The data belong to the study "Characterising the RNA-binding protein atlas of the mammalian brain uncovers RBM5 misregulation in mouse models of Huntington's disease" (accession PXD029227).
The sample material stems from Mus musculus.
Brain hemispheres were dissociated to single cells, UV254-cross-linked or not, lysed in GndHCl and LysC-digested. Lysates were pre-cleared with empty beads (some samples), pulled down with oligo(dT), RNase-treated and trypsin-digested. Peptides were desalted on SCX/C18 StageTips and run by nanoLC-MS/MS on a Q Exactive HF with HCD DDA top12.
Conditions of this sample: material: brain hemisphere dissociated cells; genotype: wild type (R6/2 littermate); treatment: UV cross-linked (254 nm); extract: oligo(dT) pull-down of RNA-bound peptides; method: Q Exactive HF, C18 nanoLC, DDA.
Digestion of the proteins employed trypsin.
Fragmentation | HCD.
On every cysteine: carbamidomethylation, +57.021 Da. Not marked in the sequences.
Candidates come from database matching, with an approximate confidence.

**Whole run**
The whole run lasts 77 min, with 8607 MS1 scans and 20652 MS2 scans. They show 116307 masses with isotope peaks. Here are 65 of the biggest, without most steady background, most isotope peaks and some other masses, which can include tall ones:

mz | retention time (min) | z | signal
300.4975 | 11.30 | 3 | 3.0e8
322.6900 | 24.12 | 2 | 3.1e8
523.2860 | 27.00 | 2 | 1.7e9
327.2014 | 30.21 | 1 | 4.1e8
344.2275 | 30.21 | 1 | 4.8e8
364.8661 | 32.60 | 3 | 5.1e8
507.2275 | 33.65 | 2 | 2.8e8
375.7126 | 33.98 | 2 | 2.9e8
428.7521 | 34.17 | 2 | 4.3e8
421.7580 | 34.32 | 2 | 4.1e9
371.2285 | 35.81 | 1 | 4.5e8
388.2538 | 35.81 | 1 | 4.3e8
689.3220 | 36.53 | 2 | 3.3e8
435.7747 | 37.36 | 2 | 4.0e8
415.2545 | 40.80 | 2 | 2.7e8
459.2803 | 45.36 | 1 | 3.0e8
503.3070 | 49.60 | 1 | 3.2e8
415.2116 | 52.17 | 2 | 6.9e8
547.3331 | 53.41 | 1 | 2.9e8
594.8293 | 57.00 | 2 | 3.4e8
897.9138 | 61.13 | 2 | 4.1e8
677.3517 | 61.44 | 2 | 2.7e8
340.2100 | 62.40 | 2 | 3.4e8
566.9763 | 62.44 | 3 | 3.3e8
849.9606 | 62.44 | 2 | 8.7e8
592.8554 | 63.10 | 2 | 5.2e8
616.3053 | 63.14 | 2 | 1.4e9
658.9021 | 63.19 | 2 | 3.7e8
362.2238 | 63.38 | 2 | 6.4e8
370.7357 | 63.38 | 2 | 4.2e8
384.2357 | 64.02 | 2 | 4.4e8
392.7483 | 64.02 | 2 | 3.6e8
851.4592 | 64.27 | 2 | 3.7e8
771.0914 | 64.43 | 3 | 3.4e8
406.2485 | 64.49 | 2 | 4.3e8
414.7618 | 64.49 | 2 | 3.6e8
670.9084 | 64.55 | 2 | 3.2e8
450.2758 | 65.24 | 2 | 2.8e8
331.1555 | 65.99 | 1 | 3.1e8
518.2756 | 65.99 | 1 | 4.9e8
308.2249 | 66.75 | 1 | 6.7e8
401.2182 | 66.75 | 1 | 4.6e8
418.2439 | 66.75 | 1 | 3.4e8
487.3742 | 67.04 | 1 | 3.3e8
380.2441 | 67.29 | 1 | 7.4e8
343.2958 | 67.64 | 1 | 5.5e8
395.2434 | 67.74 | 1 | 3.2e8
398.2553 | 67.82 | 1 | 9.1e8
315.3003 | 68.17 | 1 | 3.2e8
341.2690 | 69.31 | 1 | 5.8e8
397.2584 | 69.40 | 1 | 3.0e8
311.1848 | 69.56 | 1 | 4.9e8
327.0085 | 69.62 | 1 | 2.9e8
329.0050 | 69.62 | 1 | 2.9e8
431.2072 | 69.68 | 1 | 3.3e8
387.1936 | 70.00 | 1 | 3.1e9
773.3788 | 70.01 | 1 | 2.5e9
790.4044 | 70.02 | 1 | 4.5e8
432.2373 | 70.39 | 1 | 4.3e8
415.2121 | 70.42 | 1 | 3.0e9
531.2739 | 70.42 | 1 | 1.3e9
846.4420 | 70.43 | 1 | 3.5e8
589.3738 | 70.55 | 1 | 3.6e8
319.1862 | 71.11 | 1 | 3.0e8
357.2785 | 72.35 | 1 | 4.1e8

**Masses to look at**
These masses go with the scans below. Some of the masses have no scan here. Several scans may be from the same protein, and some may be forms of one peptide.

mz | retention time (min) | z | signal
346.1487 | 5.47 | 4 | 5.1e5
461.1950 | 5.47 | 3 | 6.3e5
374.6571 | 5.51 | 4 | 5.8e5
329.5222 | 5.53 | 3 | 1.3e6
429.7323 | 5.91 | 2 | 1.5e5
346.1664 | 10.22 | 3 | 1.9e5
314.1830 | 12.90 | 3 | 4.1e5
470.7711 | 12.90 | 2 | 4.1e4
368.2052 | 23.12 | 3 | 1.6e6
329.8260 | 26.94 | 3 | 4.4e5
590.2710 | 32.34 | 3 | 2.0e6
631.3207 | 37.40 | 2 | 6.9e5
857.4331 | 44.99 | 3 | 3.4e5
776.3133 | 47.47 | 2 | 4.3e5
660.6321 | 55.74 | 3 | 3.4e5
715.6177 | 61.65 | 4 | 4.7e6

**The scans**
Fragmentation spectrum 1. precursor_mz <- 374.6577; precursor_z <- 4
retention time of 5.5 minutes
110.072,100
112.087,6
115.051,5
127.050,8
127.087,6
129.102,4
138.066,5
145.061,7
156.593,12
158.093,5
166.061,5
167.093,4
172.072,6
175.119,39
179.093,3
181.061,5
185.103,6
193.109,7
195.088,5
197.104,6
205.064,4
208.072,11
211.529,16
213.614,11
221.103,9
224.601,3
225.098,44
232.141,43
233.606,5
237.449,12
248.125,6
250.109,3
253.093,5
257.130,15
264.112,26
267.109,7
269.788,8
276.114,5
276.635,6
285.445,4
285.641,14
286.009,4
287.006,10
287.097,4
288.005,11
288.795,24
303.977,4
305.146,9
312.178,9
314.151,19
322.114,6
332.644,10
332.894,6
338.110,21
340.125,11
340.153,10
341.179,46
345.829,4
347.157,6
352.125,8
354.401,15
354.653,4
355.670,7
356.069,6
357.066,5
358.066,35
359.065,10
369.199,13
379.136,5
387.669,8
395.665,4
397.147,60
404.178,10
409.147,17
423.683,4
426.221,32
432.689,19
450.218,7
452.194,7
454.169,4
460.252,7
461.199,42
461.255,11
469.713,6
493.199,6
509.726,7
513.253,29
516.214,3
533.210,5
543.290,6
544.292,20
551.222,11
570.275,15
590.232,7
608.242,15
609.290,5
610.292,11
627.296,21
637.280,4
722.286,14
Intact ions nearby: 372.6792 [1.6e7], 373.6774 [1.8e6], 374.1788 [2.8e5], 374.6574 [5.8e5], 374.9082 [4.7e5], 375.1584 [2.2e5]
Top candidate: SHDGPGGNM[Oxidation]GGSGGHR (99%)
Protein: Serine/threonine-protein phosphatase 1 regulatory subunit 10 (Ppp1r10, Q80W00)
Interpreted peaks: 175.119 y1 +R; 312.178 y2 +H; 156.593 y2^2; 369.199 y3 +G; 185.103 y3^2; 426.221 y4 +G; 213.614 y4^2; 513.253 y5 +S; 257.130 y5^2; 570.275 y6 +G; 285.641 y6^2; 627.296 y7 +G; 314.151 y7^2; 387.669 y8^2 +M[Oxidation]; 225.098 b2 +SH; 340.125 b3 +D; 397.147 b4 +G; 551.222 b6 +PG; 276.114 b6^2; 608.242 b7 +G; 722.286 b8 +N; 158.093 y1-17; 248.125 y5-18^2; 276.635 y6-18^2; 609.290 y7-18; 305.146 y7-18^2; 355.670 y8-64^2; 493.199 y11-17^2; 322.114 b3-18; 379.136 b4-18; 533.210 b6-18; 267.109 b6-18^2; 590.232 b7-18; 197.104 a2; 115.051 internal GG; 127.050 internal GS-18; 145.061 internal GS; 167.093 internal GH-28; 172.072 internal GN; 195.088 internal GH; 205.064 internal M[Oxidation]G; 253.093 internal HD; 110.072 imm. H; 112.087 imm. R-17

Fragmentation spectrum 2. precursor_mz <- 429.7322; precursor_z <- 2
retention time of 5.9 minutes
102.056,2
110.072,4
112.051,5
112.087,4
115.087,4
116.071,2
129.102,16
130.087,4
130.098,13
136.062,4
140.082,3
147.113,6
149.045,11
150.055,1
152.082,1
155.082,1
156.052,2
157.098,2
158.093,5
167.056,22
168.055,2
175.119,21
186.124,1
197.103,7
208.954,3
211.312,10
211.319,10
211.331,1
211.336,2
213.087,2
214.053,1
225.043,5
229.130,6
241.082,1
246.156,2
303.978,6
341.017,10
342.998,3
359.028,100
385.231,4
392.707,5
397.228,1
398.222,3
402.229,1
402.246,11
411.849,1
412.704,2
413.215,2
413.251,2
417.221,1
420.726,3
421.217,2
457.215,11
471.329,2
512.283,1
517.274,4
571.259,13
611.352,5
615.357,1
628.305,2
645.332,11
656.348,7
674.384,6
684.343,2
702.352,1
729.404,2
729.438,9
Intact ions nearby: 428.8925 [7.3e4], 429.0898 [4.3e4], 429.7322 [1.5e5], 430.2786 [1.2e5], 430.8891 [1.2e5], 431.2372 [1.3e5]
Top candidate: GRQDNIR (98%)
Protein: Purine-rich element-binding protein gamma (Purg, Q8R4E6)
Interpreted peaks: 175.119 y1 +R; 402.246 y3 +NI; 517.274 y4 +D; 645.332 y5 +Q; 457.215 b4; 571.259 b5 +N; 684.343 b6 +I; 158.093 y1-17; 628.305 y5-17; 392.707 y6-17^2; 197.103 b2-17; 656.348 a6; 420.726 precursor-18^2; 421.217 precursor-17^2; 112.087 imm. R-17

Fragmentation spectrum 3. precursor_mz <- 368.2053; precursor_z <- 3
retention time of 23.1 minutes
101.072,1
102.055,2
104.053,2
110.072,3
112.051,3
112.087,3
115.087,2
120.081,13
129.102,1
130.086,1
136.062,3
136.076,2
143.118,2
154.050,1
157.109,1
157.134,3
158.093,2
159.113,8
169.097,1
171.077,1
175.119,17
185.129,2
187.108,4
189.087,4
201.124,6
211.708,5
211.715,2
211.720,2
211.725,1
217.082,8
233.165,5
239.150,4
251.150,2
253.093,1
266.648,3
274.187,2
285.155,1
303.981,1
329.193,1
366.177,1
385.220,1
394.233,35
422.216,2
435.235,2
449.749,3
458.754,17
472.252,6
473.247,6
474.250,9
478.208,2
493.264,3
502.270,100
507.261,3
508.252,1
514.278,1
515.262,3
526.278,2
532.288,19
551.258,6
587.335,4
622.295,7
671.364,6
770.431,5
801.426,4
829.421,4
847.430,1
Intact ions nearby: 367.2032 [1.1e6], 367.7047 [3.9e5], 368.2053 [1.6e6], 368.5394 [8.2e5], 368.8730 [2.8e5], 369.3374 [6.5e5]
Top candidate: VSEVRPPYR (99%)
Protein: Purine-rich element-binding protein gamma (Purg, Q8R4E6)
Interpreted peaks: 175.119 y1 +R; 435.235 y3 +PY; 532.288 y4 +P; 266.648 y4^2; 394.233 y6^2 +VR; 458.754 y7^2 +E; 502.270 y8^2 +S; 187.108 b2 +VS; 157.109 y1-18; 158.093 y1-17; 514.278 y4-18; 515.262 y4-17; 671.364 y5-17; 770.431 y6-17; 449.749 y7-18^2; 493.264 y8-18^2; 169.097 b2-18; 159.113 a2; 189.087 internal SE-28; 217.082 internal SE; 385.220 internal EVR; 472.252 internal SEVR; 102.055 imm. E; 112.087 imm. R-17; 136.076 imm. Y

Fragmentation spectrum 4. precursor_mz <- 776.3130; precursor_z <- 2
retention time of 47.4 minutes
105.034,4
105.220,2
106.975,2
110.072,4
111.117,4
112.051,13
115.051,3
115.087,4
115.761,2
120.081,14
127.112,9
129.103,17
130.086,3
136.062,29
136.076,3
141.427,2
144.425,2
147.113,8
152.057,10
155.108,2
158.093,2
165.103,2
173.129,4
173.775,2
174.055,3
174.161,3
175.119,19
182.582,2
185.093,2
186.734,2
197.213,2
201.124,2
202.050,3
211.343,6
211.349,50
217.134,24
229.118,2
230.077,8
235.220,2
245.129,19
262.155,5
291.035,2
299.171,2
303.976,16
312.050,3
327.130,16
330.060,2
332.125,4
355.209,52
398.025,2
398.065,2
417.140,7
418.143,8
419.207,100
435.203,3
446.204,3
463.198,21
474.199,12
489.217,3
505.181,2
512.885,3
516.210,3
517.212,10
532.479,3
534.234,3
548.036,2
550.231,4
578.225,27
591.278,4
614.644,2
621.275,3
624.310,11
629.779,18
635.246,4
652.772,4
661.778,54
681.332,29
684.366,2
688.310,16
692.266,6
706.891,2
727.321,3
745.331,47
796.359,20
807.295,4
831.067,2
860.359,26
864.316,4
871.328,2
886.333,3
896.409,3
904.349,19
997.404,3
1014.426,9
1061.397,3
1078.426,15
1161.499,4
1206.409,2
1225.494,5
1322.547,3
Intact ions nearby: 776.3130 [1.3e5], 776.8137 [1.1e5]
Top candidate: GGDPFW[Dioxidation]DGPGDPM[Oxidation]R (75%) or GGDPFW[Dioxidation]DGPGDP[Oxidation]MR (10%)
Localization is not certain.
Protein: Serine/threonine-protein phosphatase 1 regulatory subunit 10 (Ppp1r10, Q80W00)
Interpreted peaks (top candidate): 175.119 y1 +R; 419.207 y3 +PM[Oxidation]; 534.234 y4 +D; 688.310 y6 +PG; 745.331 y7 +G; 860.359 y8 +D; 1078.426 y9 +W[Dioxidation]; 1225.494 y10 +F; 1322.547 y11 +P; 661.778 y11^2; 115.051 b2 +GG; 230.077 b3 +D; 327.130 b4 +P; 474.199 b5 +F; 692.266 b6 +W[Dioxidation]; 807.295 b7 +D; 864.316 b8 +G; 158.093 y1-17; 355.209 y3-64; 517.212 y4-17; 624.310 y6-64; 681.332 y7-64; 727.321 y7-18; 796.359 y8-64; 1014.426 y9-64; 1061.397 y9-17; 1161.499 y10-64; 629.779 y11-64^2; 652.772 y11-18^2; 446.204 a5; 463.198 internal PFW[Dioxidation]; 578.225 internal DPFW[Dioxidation]; 635.246 internal PFW[Dioxidation]DG; 120.081 imm. F

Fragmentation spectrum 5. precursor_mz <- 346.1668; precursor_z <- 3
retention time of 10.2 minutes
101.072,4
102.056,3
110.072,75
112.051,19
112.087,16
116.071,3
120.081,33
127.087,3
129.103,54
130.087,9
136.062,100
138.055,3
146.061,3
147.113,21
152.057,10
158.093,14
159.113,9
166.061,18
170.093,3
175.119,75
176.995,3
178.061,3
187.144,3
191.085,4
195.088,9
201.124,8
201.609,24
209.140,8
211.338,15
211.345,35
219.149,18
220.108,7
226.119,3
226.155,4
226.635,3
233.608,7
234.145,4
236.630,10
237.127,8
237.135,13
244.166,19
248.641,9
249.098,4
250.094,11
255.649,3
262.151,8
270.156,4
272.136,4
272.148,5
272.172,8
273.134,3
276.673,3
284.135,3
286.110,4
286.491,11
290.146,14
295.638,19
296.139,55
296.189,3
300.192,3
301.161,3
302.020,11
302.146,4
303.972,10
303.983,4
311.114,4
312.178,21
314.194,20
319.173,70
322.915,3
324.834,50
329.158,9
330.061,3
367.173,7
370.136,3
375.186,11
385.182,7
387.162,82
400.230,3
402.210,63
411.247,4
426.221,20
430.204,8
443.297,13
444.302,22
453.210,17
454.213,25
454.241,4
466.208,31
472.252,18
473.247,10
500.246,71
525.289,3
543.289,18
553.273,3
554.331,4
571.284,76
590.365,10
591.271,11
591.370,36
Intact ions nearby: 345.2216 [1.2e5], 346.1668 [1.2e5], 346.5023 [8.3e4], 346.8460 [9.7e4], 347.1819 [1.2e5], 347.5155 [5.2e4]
Top candidate: DRDLAM[Oxidation]GSR (99%)
Protein: Coiled-coil domain-containing protein 9B (Ccdc9b, A3KGF9)
Interpreted peaks: 175.119 y1 +R; 262.151 y2 +S; 319.173 y3 +G; 466.208 y4 +M[Oxidation]; 233.608 y4^2; 272.136 b2 +DR; 387.162 b3 +D; 500.246 b4 +L; 571.284 b5 +A; 158.093 y1-17; 301.161 y3-18; 302.146 y3-17; 402.210 y4-64; 201.609 y4-64^2; 473.247 y5-64; 370.136 b3-17; 553.273 b5-18; 472.252 a4; 543.289 a5; 324.834 precursor-64^3; 112.087 imm. R-17

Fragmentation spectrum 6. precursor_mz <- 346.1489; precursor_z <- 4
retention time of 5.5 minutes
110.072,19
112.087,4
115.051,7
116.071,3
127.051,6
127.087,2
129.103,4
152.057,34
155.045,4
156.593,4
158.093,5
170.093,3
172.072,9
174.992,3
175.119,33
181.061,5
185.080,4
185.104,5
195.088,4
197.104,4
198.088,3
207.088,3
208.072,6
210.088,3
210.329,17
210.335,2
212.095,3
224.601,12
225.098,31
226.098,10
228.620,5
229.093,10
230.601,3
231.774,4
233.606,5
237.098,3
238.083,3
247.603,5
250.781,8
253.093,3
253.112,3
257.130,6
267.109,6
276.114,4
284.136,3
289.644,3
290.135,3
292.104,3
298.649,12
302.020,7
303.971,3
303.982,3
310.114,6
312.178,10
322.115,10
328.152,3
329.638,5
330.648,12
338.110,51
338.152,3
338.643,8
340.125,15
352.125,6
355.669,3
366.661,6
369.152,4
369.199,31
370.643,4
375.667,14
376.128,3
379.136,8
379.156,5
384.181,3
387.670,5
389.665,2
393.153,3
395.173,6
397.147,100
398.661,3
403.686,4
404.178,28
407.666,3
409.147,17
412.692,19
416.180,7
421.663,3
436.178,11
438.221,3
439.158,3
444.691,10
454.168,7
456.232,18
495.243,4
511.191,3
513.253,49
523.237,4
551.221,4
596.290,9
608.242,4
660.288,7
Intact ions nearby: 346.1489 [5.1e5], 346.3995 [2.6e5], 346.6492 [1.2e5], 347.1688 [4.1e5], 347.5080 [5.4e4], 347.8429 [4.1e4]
Top candidate: SHDGPGGNM[Oxidation]GSGHR (99%)
Protein: Serine/threonine-protein phosphatase 1 regulatory subunit 10 (Ppp1r10, Q80W00)
Interpreted peaks: 175.119 y1 +R; 312.178 y2 +H; 156.593 y2^2; 369.199 y3 +G; 185.104 y3^2; 456.232 y4 +S; 228.620 y4^2; 513.253 y5 +G; 257.130 y5^2; 660.288 y6 +M[Oxidation]; 330.648 y6^2; 387.670 y7^2 +N; 416.180 y8^2 +G; 444.691 y9^2 +G; 225.098 b2 +SH; 340.125 b3 +D; 397.147 b4 +G; 247.603 b5^2 +P; 551.221 b6 +G; 276.114 b6^2; 608.242 b7 +G; 158.093 y1-17; 438.221 y4-18; 495.243 y5-18; 596.290 y6-64; 298.649 y6-64^2; 355.669 y7-64^2; 379.156 y7-17^2; 384.181 y8-64^2; 407.666 y8-17^2; 412.692 y9-64^2; 436.178 y9-17^2; 207.088 b2-18; 322.115 b3-18; 379.136 b4-18; 267.109 b6-18^2; 197.104 a2; 369.152 a4; 115.051 internal GG; 172.072 internal GN; 195.088 internal GH; 229.093 internal GGN; 253.093 internal HD; 310.114 internal HDG; 376.128 internal GGNM[Oxidation]; 110.072 imm. H; 112.087 imm. R-17

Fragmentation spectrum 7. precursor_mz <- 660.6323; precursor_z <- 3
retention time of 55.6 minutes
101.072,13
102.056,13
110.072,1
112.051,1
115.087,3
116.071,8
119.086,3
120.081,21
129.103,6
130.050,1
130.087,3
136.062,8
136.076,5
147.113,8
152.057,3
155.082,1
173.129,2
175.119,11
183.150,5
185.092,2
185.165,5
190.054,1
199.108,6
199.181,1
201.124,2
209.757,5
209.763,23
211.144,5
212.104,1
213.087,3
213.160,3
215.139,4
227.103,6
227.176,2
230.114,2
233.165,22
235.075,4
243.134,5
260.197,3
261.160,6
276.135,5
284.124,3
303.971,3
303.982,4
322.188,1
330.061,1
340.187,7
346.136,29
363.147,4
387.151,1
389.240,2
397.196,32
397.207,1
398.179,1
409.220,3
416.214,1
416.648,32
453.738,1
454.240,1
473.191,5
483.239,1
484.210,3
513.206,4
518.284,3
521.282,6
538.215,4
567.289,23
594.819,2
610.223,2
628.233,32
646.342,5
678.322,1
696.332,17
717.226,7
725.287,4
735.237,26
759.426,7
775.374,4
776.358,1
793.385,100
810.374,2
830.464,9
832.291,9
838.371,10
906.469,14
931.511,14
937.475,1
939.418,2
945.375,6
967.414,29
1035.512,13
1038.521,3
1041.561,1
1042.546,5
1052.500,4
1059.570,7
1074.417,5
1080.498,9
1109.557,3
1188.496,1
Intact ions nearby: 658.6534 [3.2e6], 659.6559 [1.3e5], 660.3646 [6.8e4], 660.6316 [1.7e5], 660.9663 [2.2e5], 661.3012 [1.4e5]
Top candidate: not identified

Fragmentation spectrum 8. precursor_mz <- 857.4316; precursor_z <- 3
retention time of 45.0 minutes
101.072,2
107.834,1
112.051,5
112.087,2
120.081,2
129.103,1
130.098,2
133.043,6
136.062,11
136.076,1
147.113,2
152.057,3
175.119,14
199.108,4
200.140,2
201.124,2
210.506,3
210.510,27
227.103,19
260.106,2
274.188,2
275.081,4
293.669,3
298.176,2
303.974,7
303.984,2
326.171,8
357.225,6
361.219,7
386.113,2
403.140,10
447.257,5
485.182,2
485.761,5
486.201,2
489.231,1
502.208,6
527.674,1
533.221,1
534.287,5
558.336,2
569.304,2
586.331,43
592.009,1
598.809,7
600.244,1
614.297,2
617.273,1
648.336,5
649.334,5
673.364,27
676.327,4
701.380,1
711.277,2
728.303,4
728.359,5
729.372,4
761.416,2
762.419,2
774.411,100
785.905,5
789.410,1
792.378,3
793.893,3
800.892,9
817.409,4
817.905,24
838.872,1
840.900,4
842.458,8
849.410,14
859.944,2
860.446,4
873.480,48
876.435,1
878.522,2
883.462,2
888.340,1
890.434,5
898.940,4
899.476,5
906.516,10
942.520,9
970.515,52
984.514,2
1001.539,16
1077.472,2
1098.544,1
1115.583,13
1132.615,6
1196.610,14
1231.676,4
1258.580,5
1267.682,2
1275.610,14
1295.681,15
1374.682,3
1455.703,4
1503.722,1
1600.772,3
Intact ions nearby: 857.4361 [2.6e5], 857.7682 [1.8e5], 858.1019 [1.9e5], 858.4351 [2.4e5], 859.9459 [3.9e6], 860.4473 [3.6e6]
Top candidate: LSRPGM[Oxidation]ALGAPEVCNQVTSPQSVR (99%)
Protein: R3H domain-containing protein 2 (R3hdm2, Q80TM6)
Interpreted peaks: 175.119 y1 +R; 274.188 y2 +V; 361.219 y3 +S; 586.331 y5 +PQ; 293.669 y5^2; 673.364 y6 +S; 774.411 y7 +T; 873.480 y8 +V; 1001.539 y9 +Q; 1115.583 y10 +N; 1275.610 y11 +C; 1374.682 y12 +V; 1503.722 y13 +E; 1600.772 y14 +P; 800.892 y14^2; 201.124 b2 +LS; 357.225 b3 +R; 729.372 b7; 842.458 b8 +L; 899.476 b9 +G; 970.515 b10 +A; 485.761 b10^2; 534.287 b11^2 +P; 1196.610 b12 +E; 598.809 b12^2; 1295.681 b13 +V; 1455.703 b14 +C; 728.359 b14^2; 849.410 b16^2 +NQ; 898.940 b17^2 +V; 569.304 y5-17; 984.514 y9-17; 1258.580 y11-17; 792.378 y14-17^2; 906.516 b10-64; 1132.615 b12-64; 1231.676 b13-64; 840.900 b16-17^2; 890.434 b17-17^2; 701.380 a7; 942.520 a10; 1267.682 a13; 199.108 internal PE-28; 227.103 internal PE; 260.106 internal VC; 275.081 internal CN; 326.171 internal PEV; 403.140 internal CNQ; 486.201 internal PEVC; 502.208 internal VCNQ; 600.244 internal PEVCN; 728.303 internal PEVCNQ; 101.072 imm. Q; 112.087 imm. R-17; 133.043 imm. C(cam)

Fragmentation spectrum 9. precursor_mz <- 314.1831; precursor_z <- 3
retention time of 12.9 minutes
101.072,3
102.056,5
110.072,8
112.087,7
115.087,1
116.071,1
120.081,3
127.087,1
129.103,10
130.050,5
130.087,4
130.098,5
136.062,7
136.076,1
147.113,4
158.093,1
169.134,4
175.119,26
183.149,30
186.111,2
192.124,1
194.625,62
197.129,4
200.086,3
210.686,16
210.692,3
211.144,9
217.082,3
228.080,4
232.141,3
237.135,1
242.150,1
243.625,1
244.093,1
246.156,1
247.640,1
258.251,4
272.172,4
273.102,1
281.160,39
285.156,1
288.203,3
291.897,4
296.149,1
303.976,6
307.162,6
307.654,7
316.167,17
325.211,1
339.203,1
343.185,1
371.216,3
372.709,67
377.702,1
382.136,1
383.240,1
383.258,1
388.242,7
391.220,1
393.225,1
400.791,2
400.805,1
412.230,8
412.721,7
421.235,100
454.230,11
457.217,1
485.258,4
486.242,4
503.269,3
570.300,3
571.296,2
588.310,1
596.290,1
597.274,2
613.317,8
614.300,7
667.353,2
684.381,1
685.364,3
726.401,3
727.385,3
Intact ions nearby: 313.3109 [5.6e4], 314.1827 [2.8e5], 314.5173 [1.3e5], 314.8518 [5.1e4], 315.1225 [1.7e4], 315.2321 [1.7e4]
Top candidate: VPLQDGRR (99%)
Protein: R3H domain-containing protein 2 (R3hdm2, Q80TM6)
Interpreted peaks: 175.119 y1 +R; 388.242 y3 +GR; 194.625 y3^2; 503.269 y4 +D; 316.167 y5^2 +Q; 372.709 y6^2 +L; 421.235 y7^2 +P; 281.160 y7^3; 197.129 b2 +VP; 158.093 y1-17; 371.216 y3-17; 186.111 y3-17^2; 485.258 y4-18; 486.242 y4-17; 243.625 y4-17^2; 613.317 y5-18; 614.300 y5-17; 307.162 y5-18^2; 307.654 y5-17^2; 726.401 y6-18; 727.385 y6-17; 412.230 y7-18^2; 412.721 y7-17^2; 169.134 a2; 183.149 internal PL-28; 211.144 internal PL; 242.150 internal LQ; 244.093 internal QD; 339.203 internal PLQ; 454.230 internal PLQD; 457.217 internal QDGR; 667.353 internal PLQDGR; 101.072 imm. Q; 112.087 imm. R-17

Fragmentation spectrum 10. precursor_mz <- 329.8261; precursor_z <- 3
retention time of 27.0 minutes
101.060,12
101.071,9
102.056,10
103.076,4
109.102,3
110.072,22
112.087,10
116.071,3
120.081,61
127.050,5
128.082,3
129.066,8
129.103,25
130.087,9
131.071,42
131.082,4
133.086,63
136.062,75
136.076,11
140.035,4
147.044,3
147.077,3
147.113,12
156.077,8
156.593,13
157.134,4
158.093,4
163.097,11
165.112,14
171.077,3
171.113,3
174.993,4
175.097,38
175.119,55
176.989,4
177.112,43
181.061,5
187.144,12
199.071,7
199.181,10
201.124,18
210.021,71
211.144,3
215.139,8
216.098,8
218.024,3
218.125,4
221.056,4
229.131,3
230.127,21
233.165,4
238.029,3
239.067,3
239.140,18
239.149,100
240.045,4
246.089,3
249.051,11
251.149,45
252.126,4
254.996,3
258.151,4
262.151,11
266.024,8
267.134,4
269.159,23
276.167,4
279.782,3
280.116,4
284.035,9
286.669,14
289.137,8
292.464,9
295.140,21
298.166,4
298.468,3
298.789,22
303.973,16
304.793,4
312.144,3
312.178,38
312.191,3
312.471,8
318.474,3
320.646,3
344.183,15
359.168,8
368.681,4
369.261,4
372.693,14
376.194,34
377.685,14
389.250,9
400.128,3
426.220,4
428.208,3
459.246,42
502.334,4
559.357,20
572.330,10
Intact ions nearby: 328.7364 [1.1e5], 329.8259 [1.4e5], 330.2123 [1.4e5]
Top candidate: NEGDLFHR (99%)
Protein: Dedicator of cytokinesis protein 4 (Dock4, P59764)
Interpreted peaks: 175.119 y1 +R; 312.178 y2 +H; 156.593 y2^2; 459.246 y3 +F; 230.127 y3^2; 572.330 y4 +L; 286.669 y4^2; 344.183 y5^2 +D; 372.693 y6^2 +G; 158.093 y1-17; 428.208 y7-18^2; 216.098 a2; 102.056 imm. E; 110.072 imm. H; 112.087 imm. R-17; 120.081 imm. F

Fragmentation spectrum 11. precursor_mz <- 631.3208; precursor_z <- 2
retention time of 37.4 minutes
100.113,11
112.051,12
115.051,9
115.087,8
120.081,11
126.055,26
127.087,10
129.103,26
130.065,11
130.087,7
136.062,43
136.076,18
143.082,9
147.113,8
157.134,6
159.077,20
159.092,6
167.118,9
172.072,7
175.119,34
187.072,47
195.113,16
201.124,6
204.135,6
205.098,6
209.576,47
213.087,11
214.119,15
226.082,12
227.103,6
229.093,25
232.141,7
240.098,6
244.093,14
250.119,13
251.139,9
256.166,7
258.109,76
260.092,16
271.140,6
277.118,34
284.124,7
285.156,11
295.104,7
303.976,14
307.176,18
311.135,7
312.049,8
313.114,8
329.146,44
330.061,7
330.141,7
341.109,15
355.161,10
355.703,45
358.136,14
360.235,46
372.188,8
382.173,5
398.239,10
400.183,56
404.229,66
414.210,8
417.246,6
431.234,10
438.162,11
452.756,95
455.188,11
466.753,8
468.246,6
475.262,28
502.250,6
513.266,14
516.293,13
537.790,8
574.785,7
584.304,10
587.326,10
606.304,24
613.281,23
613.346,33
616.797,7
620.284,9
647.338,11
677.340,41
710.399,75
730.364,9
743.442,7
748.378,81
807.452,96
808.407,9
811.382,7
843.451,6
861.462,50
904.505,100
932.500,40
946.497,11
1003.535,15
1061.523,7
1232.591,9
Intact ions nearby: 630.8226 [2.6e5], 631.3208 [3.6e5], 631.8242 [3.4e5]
Top candidate: GGNEPPPPPPFR (99%)
Protein: Serine/threonine-protein phosphatase 1 regulatory subunit 10 (Ppp1r10, Q80W00)
Interpreted peaks: 175.119 y1 +R; 516.293 y4 +PPF; 613.346 y5 +P; 710.399 y6 +P; 355.703 y6^2; 807.452 y7 +P; 404.229 y7^2; 904.505 y8 +P; 452.756 y8^2; 115.051 b2 +GG; 229.093 b3 +N; 358.136 b4 +E; 455.188 b5 +P; 341.109 b4-17; 438.162 b5-17; 330.141 a4; 120.081 imm. F

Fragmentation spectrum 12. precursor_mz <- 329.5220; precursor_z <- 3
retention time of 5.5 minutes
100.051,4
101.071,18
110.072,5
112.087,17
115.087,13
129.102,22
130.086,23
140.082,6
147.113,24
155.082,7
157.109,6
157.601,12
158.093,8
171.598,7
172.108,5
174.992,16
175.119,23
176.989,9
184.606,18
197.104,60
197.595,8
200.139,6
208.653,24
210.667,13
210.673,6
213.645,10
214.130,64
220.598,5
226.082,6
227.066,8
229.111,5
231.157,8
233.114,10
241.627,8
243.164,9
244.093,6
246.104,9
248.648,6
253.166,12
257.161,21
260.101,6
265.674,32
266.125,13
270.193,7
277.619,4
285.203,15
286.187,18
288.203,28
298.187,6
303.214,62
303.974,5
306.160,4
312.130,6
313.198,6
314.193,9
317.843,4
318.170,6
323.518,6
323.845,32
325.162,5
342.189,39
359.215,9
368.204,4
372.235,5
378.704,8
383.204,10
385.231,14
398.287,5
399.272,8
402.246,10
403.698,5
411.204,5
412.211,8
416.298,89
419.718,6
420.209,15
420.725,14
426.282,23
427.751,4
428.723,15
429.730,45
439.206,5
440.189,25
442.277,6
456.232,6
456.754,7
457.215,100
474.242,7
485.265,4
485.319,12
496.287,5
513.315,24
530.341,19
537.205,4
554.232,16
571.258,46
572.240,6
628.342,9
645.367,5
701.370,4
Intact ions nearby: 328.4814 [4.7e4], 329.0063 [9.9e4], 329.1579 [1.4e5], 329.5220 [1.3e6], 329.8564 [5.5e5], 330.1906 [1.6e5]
Compared with scan 2, this peptide measures about 128.09 Da heavier. Shared peaks include scan 2's b4 and b5. Moved by the same mass: that scan's y1 to 303.214 (y2 here), y3 to 530.341 (y4 here), y4 to 645.367 (y5 here).
Top candidate: GRQDNIRK (99%)
Protein: Purine-rich element-binding protein gamma (Purg, Q8R4E6)
Interpreted peaks: 147.113 y1 +K; 303.214 y2 +R; 416.298 y3 +I; 208.653 y3^2; 530.341 y4 +N; 265.674 y4^2; 645.367 y5 +D; 214.130 b2 +GR; 342.189 b3 +Q; 171.598 b3^2; 457.215 b4 +D; 229.111 b4^2; 571.258 b5 +N; 420.725 b7^2 +IR; 129.102 y1-18; 130.086 y1-17; 285.203 y2-18; 286.187 y2-17; 398.287 y3-18; 399.272 y3-17; 200.139 y3-17^2; 513.315 y4-17; 257.161 y4-17^2; 628.342 y5-17; 378.704 y6-17^2; 456.754 y7-17^2; 197.104 b2-17; 325.162 b3-17; 439.206 b4-18; 440.189 b4-17; 220.598 b4-17^2; 554.232 b5-17; 277.619 b5-17^2; 412.211 b7-17^2; 314.193 a3; 323.518 precursor-18^3; 323.845 precursor-17^3; 244.093 internal QD; 270.193 internal IR; 101.071 imm. Q; 112.087 imm. R-17

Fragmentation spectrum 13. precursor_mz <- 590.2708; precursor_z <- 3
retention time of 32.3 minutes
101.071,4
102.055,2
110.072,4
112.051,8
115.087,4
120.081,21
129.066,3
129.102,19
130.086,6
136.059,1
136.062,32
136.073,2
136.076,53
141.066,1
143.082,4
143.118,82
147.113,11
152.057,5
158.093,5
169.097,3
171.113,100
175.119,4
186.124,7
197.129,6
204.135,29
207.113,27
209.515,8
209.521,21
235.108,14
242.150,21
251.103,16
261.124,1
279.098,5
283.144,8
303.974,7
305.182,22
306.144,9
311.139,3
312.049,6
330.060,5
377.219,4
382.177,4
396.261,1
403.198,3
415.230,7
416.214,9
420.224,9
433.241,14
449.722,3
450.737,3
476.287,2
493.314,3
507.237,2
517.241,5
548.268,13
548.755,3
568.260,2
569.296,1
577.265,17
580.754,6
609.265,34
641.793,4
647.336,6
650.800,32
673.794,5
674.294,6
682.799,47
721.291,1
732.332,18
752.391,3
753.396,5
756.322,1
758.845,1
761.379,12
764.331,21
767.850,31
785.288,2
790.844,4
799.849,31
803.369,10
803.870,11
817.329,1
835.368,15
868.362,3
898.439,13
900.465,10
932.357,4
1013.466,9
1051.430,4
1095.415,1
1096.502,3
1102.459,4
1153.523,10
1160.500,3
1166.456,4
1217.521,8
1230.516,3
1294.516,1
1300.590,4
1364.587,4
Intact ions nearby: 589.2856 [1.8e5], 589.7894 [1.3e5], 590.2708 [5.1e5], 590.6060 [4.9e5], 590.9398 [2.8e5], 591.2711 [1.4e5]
Top candidate: VAAYFGM[Oxidation]DHNVDQTGK (99%)
Protein: R3H domain-containing protein 2 (R3hdm2, Q80TM6)
Interpreted peaks: 147.113 y1 +K; 204.135 y2 +G; 305.182 y3 +T; 433.241 y4 +Q; 548.268 y5 +D; 647.336 y6 +V; 761.379 y7 +N; 898.439 y8 +H; 449.722 y8^2; 1013.466 y9 +D; 507.237 y9^2; 1160.500 y10 +M[Oxidation]; 580.754 y10^2; 1217.521 y11 +G; 609.265 y11^2; 1364.587 y12 +F; 682.799 y12^2; 764.331 y13^2 +Y; 799.849 y14^2 +A; 835.368 y15^2 +A; 171.113 b2 +VA; 242.150 b3 +A; 129.102 y1-18; 130.086 y1-17; 186.124 y2-18; 415.230 y4-18; 416.214 y4-17; 1096.502 y10-64; 548.755 y10-64^2; 1153.523 y11-64; 577.265 y11-64^2; 1300.590 y12-64; 650.800 y12-64^2; 673.794 y12-18^2; 732.332 y13-64^2; 767.850 y14-64^2; 790.844 y14-18^2; 803.369 y15-64^2; 143.118 a2; 115.087 internal AA-28; 143.082 internal AA; 207.113 internal AY-28; 235.108 internal AY; 283.144 internal YF-28; 306.144 internal AAY; 311.139 internal YF; 382.177 internal AYF; 101.071 imm. Q; 110.072 imm. H; 120.081 imm. F; 136.076 imm. Y; 674.294 y12-18^2 13C; 803.870 y15-64^2 13C

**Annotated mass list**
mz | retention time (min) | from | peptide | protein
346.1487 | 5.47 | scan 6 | SHDGPGGNM[Oxidation]GSGHR | Ppp1r10
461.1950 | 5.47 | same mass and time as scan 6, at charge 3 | SHDGPGGNM[Oxidation]GSGHR | Ppp1r10
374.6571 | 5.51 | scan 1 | SHDGPGGNM[Oxidation]GGSGGHR | Ppp1r10
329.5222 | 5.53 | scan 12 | GRQDNIRK | Purg
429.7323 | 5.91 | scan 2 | GRQDNIR | Purg
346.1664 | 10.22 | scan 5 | DRDLAM[Oxidation]GSR | Ccdc9b
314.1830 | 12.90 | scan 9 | VPLQDGRR | R3hdm2
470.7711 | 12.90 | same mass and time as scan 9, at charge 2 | VPLQDGRR | R3hdm2
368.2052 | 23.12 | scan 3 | VSEVRPPYR | Purg
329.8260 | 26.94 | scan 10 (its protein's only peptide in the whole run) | NEGDLFHR | Dock4 (rests on one peptide)
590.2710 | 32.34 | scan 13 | VAAYFGM[Oxidation]DHNVDQTGK | R3hdm2
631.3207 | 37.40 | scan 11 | GGNEPPPPPPFR | Ppp1r10
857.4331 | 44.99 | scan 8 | LSRPGM[Oxidation]ALGAPEVCNQVTSPQSVR | R3hdm2
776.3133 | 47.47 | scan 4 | GGDPFW[Dioxidation]DGPGDPM[Oxidation]R (site uncertain) | Ppp1r10
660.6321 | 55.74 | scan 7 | unassigned | -
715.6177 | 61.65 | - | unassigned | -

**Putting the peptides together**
- Scans 1, 4, 6 and 11: 4 peptides of Serine/threonine-protein phosphatase 1 regulatory subunit 10 (Ppp1r10, Q80W00). These scans cover residues 675-688, 711-722 and 767-796 of its 888 residues.
- Scans 2, 3 and 12: 3 peptides of Purine-rich element-binding protein gamma (Purg, Q8R4E6). These scans cover residues 98-105 and 292-300 of its 350 residues.
- Scans 8, 9 and 13: 3 peptides of R3H domain-containing protein 2 (R3hdm2, Q80TM6). These scans cover residues 207-222, 273-280 and 405-428 of its 1044 residues.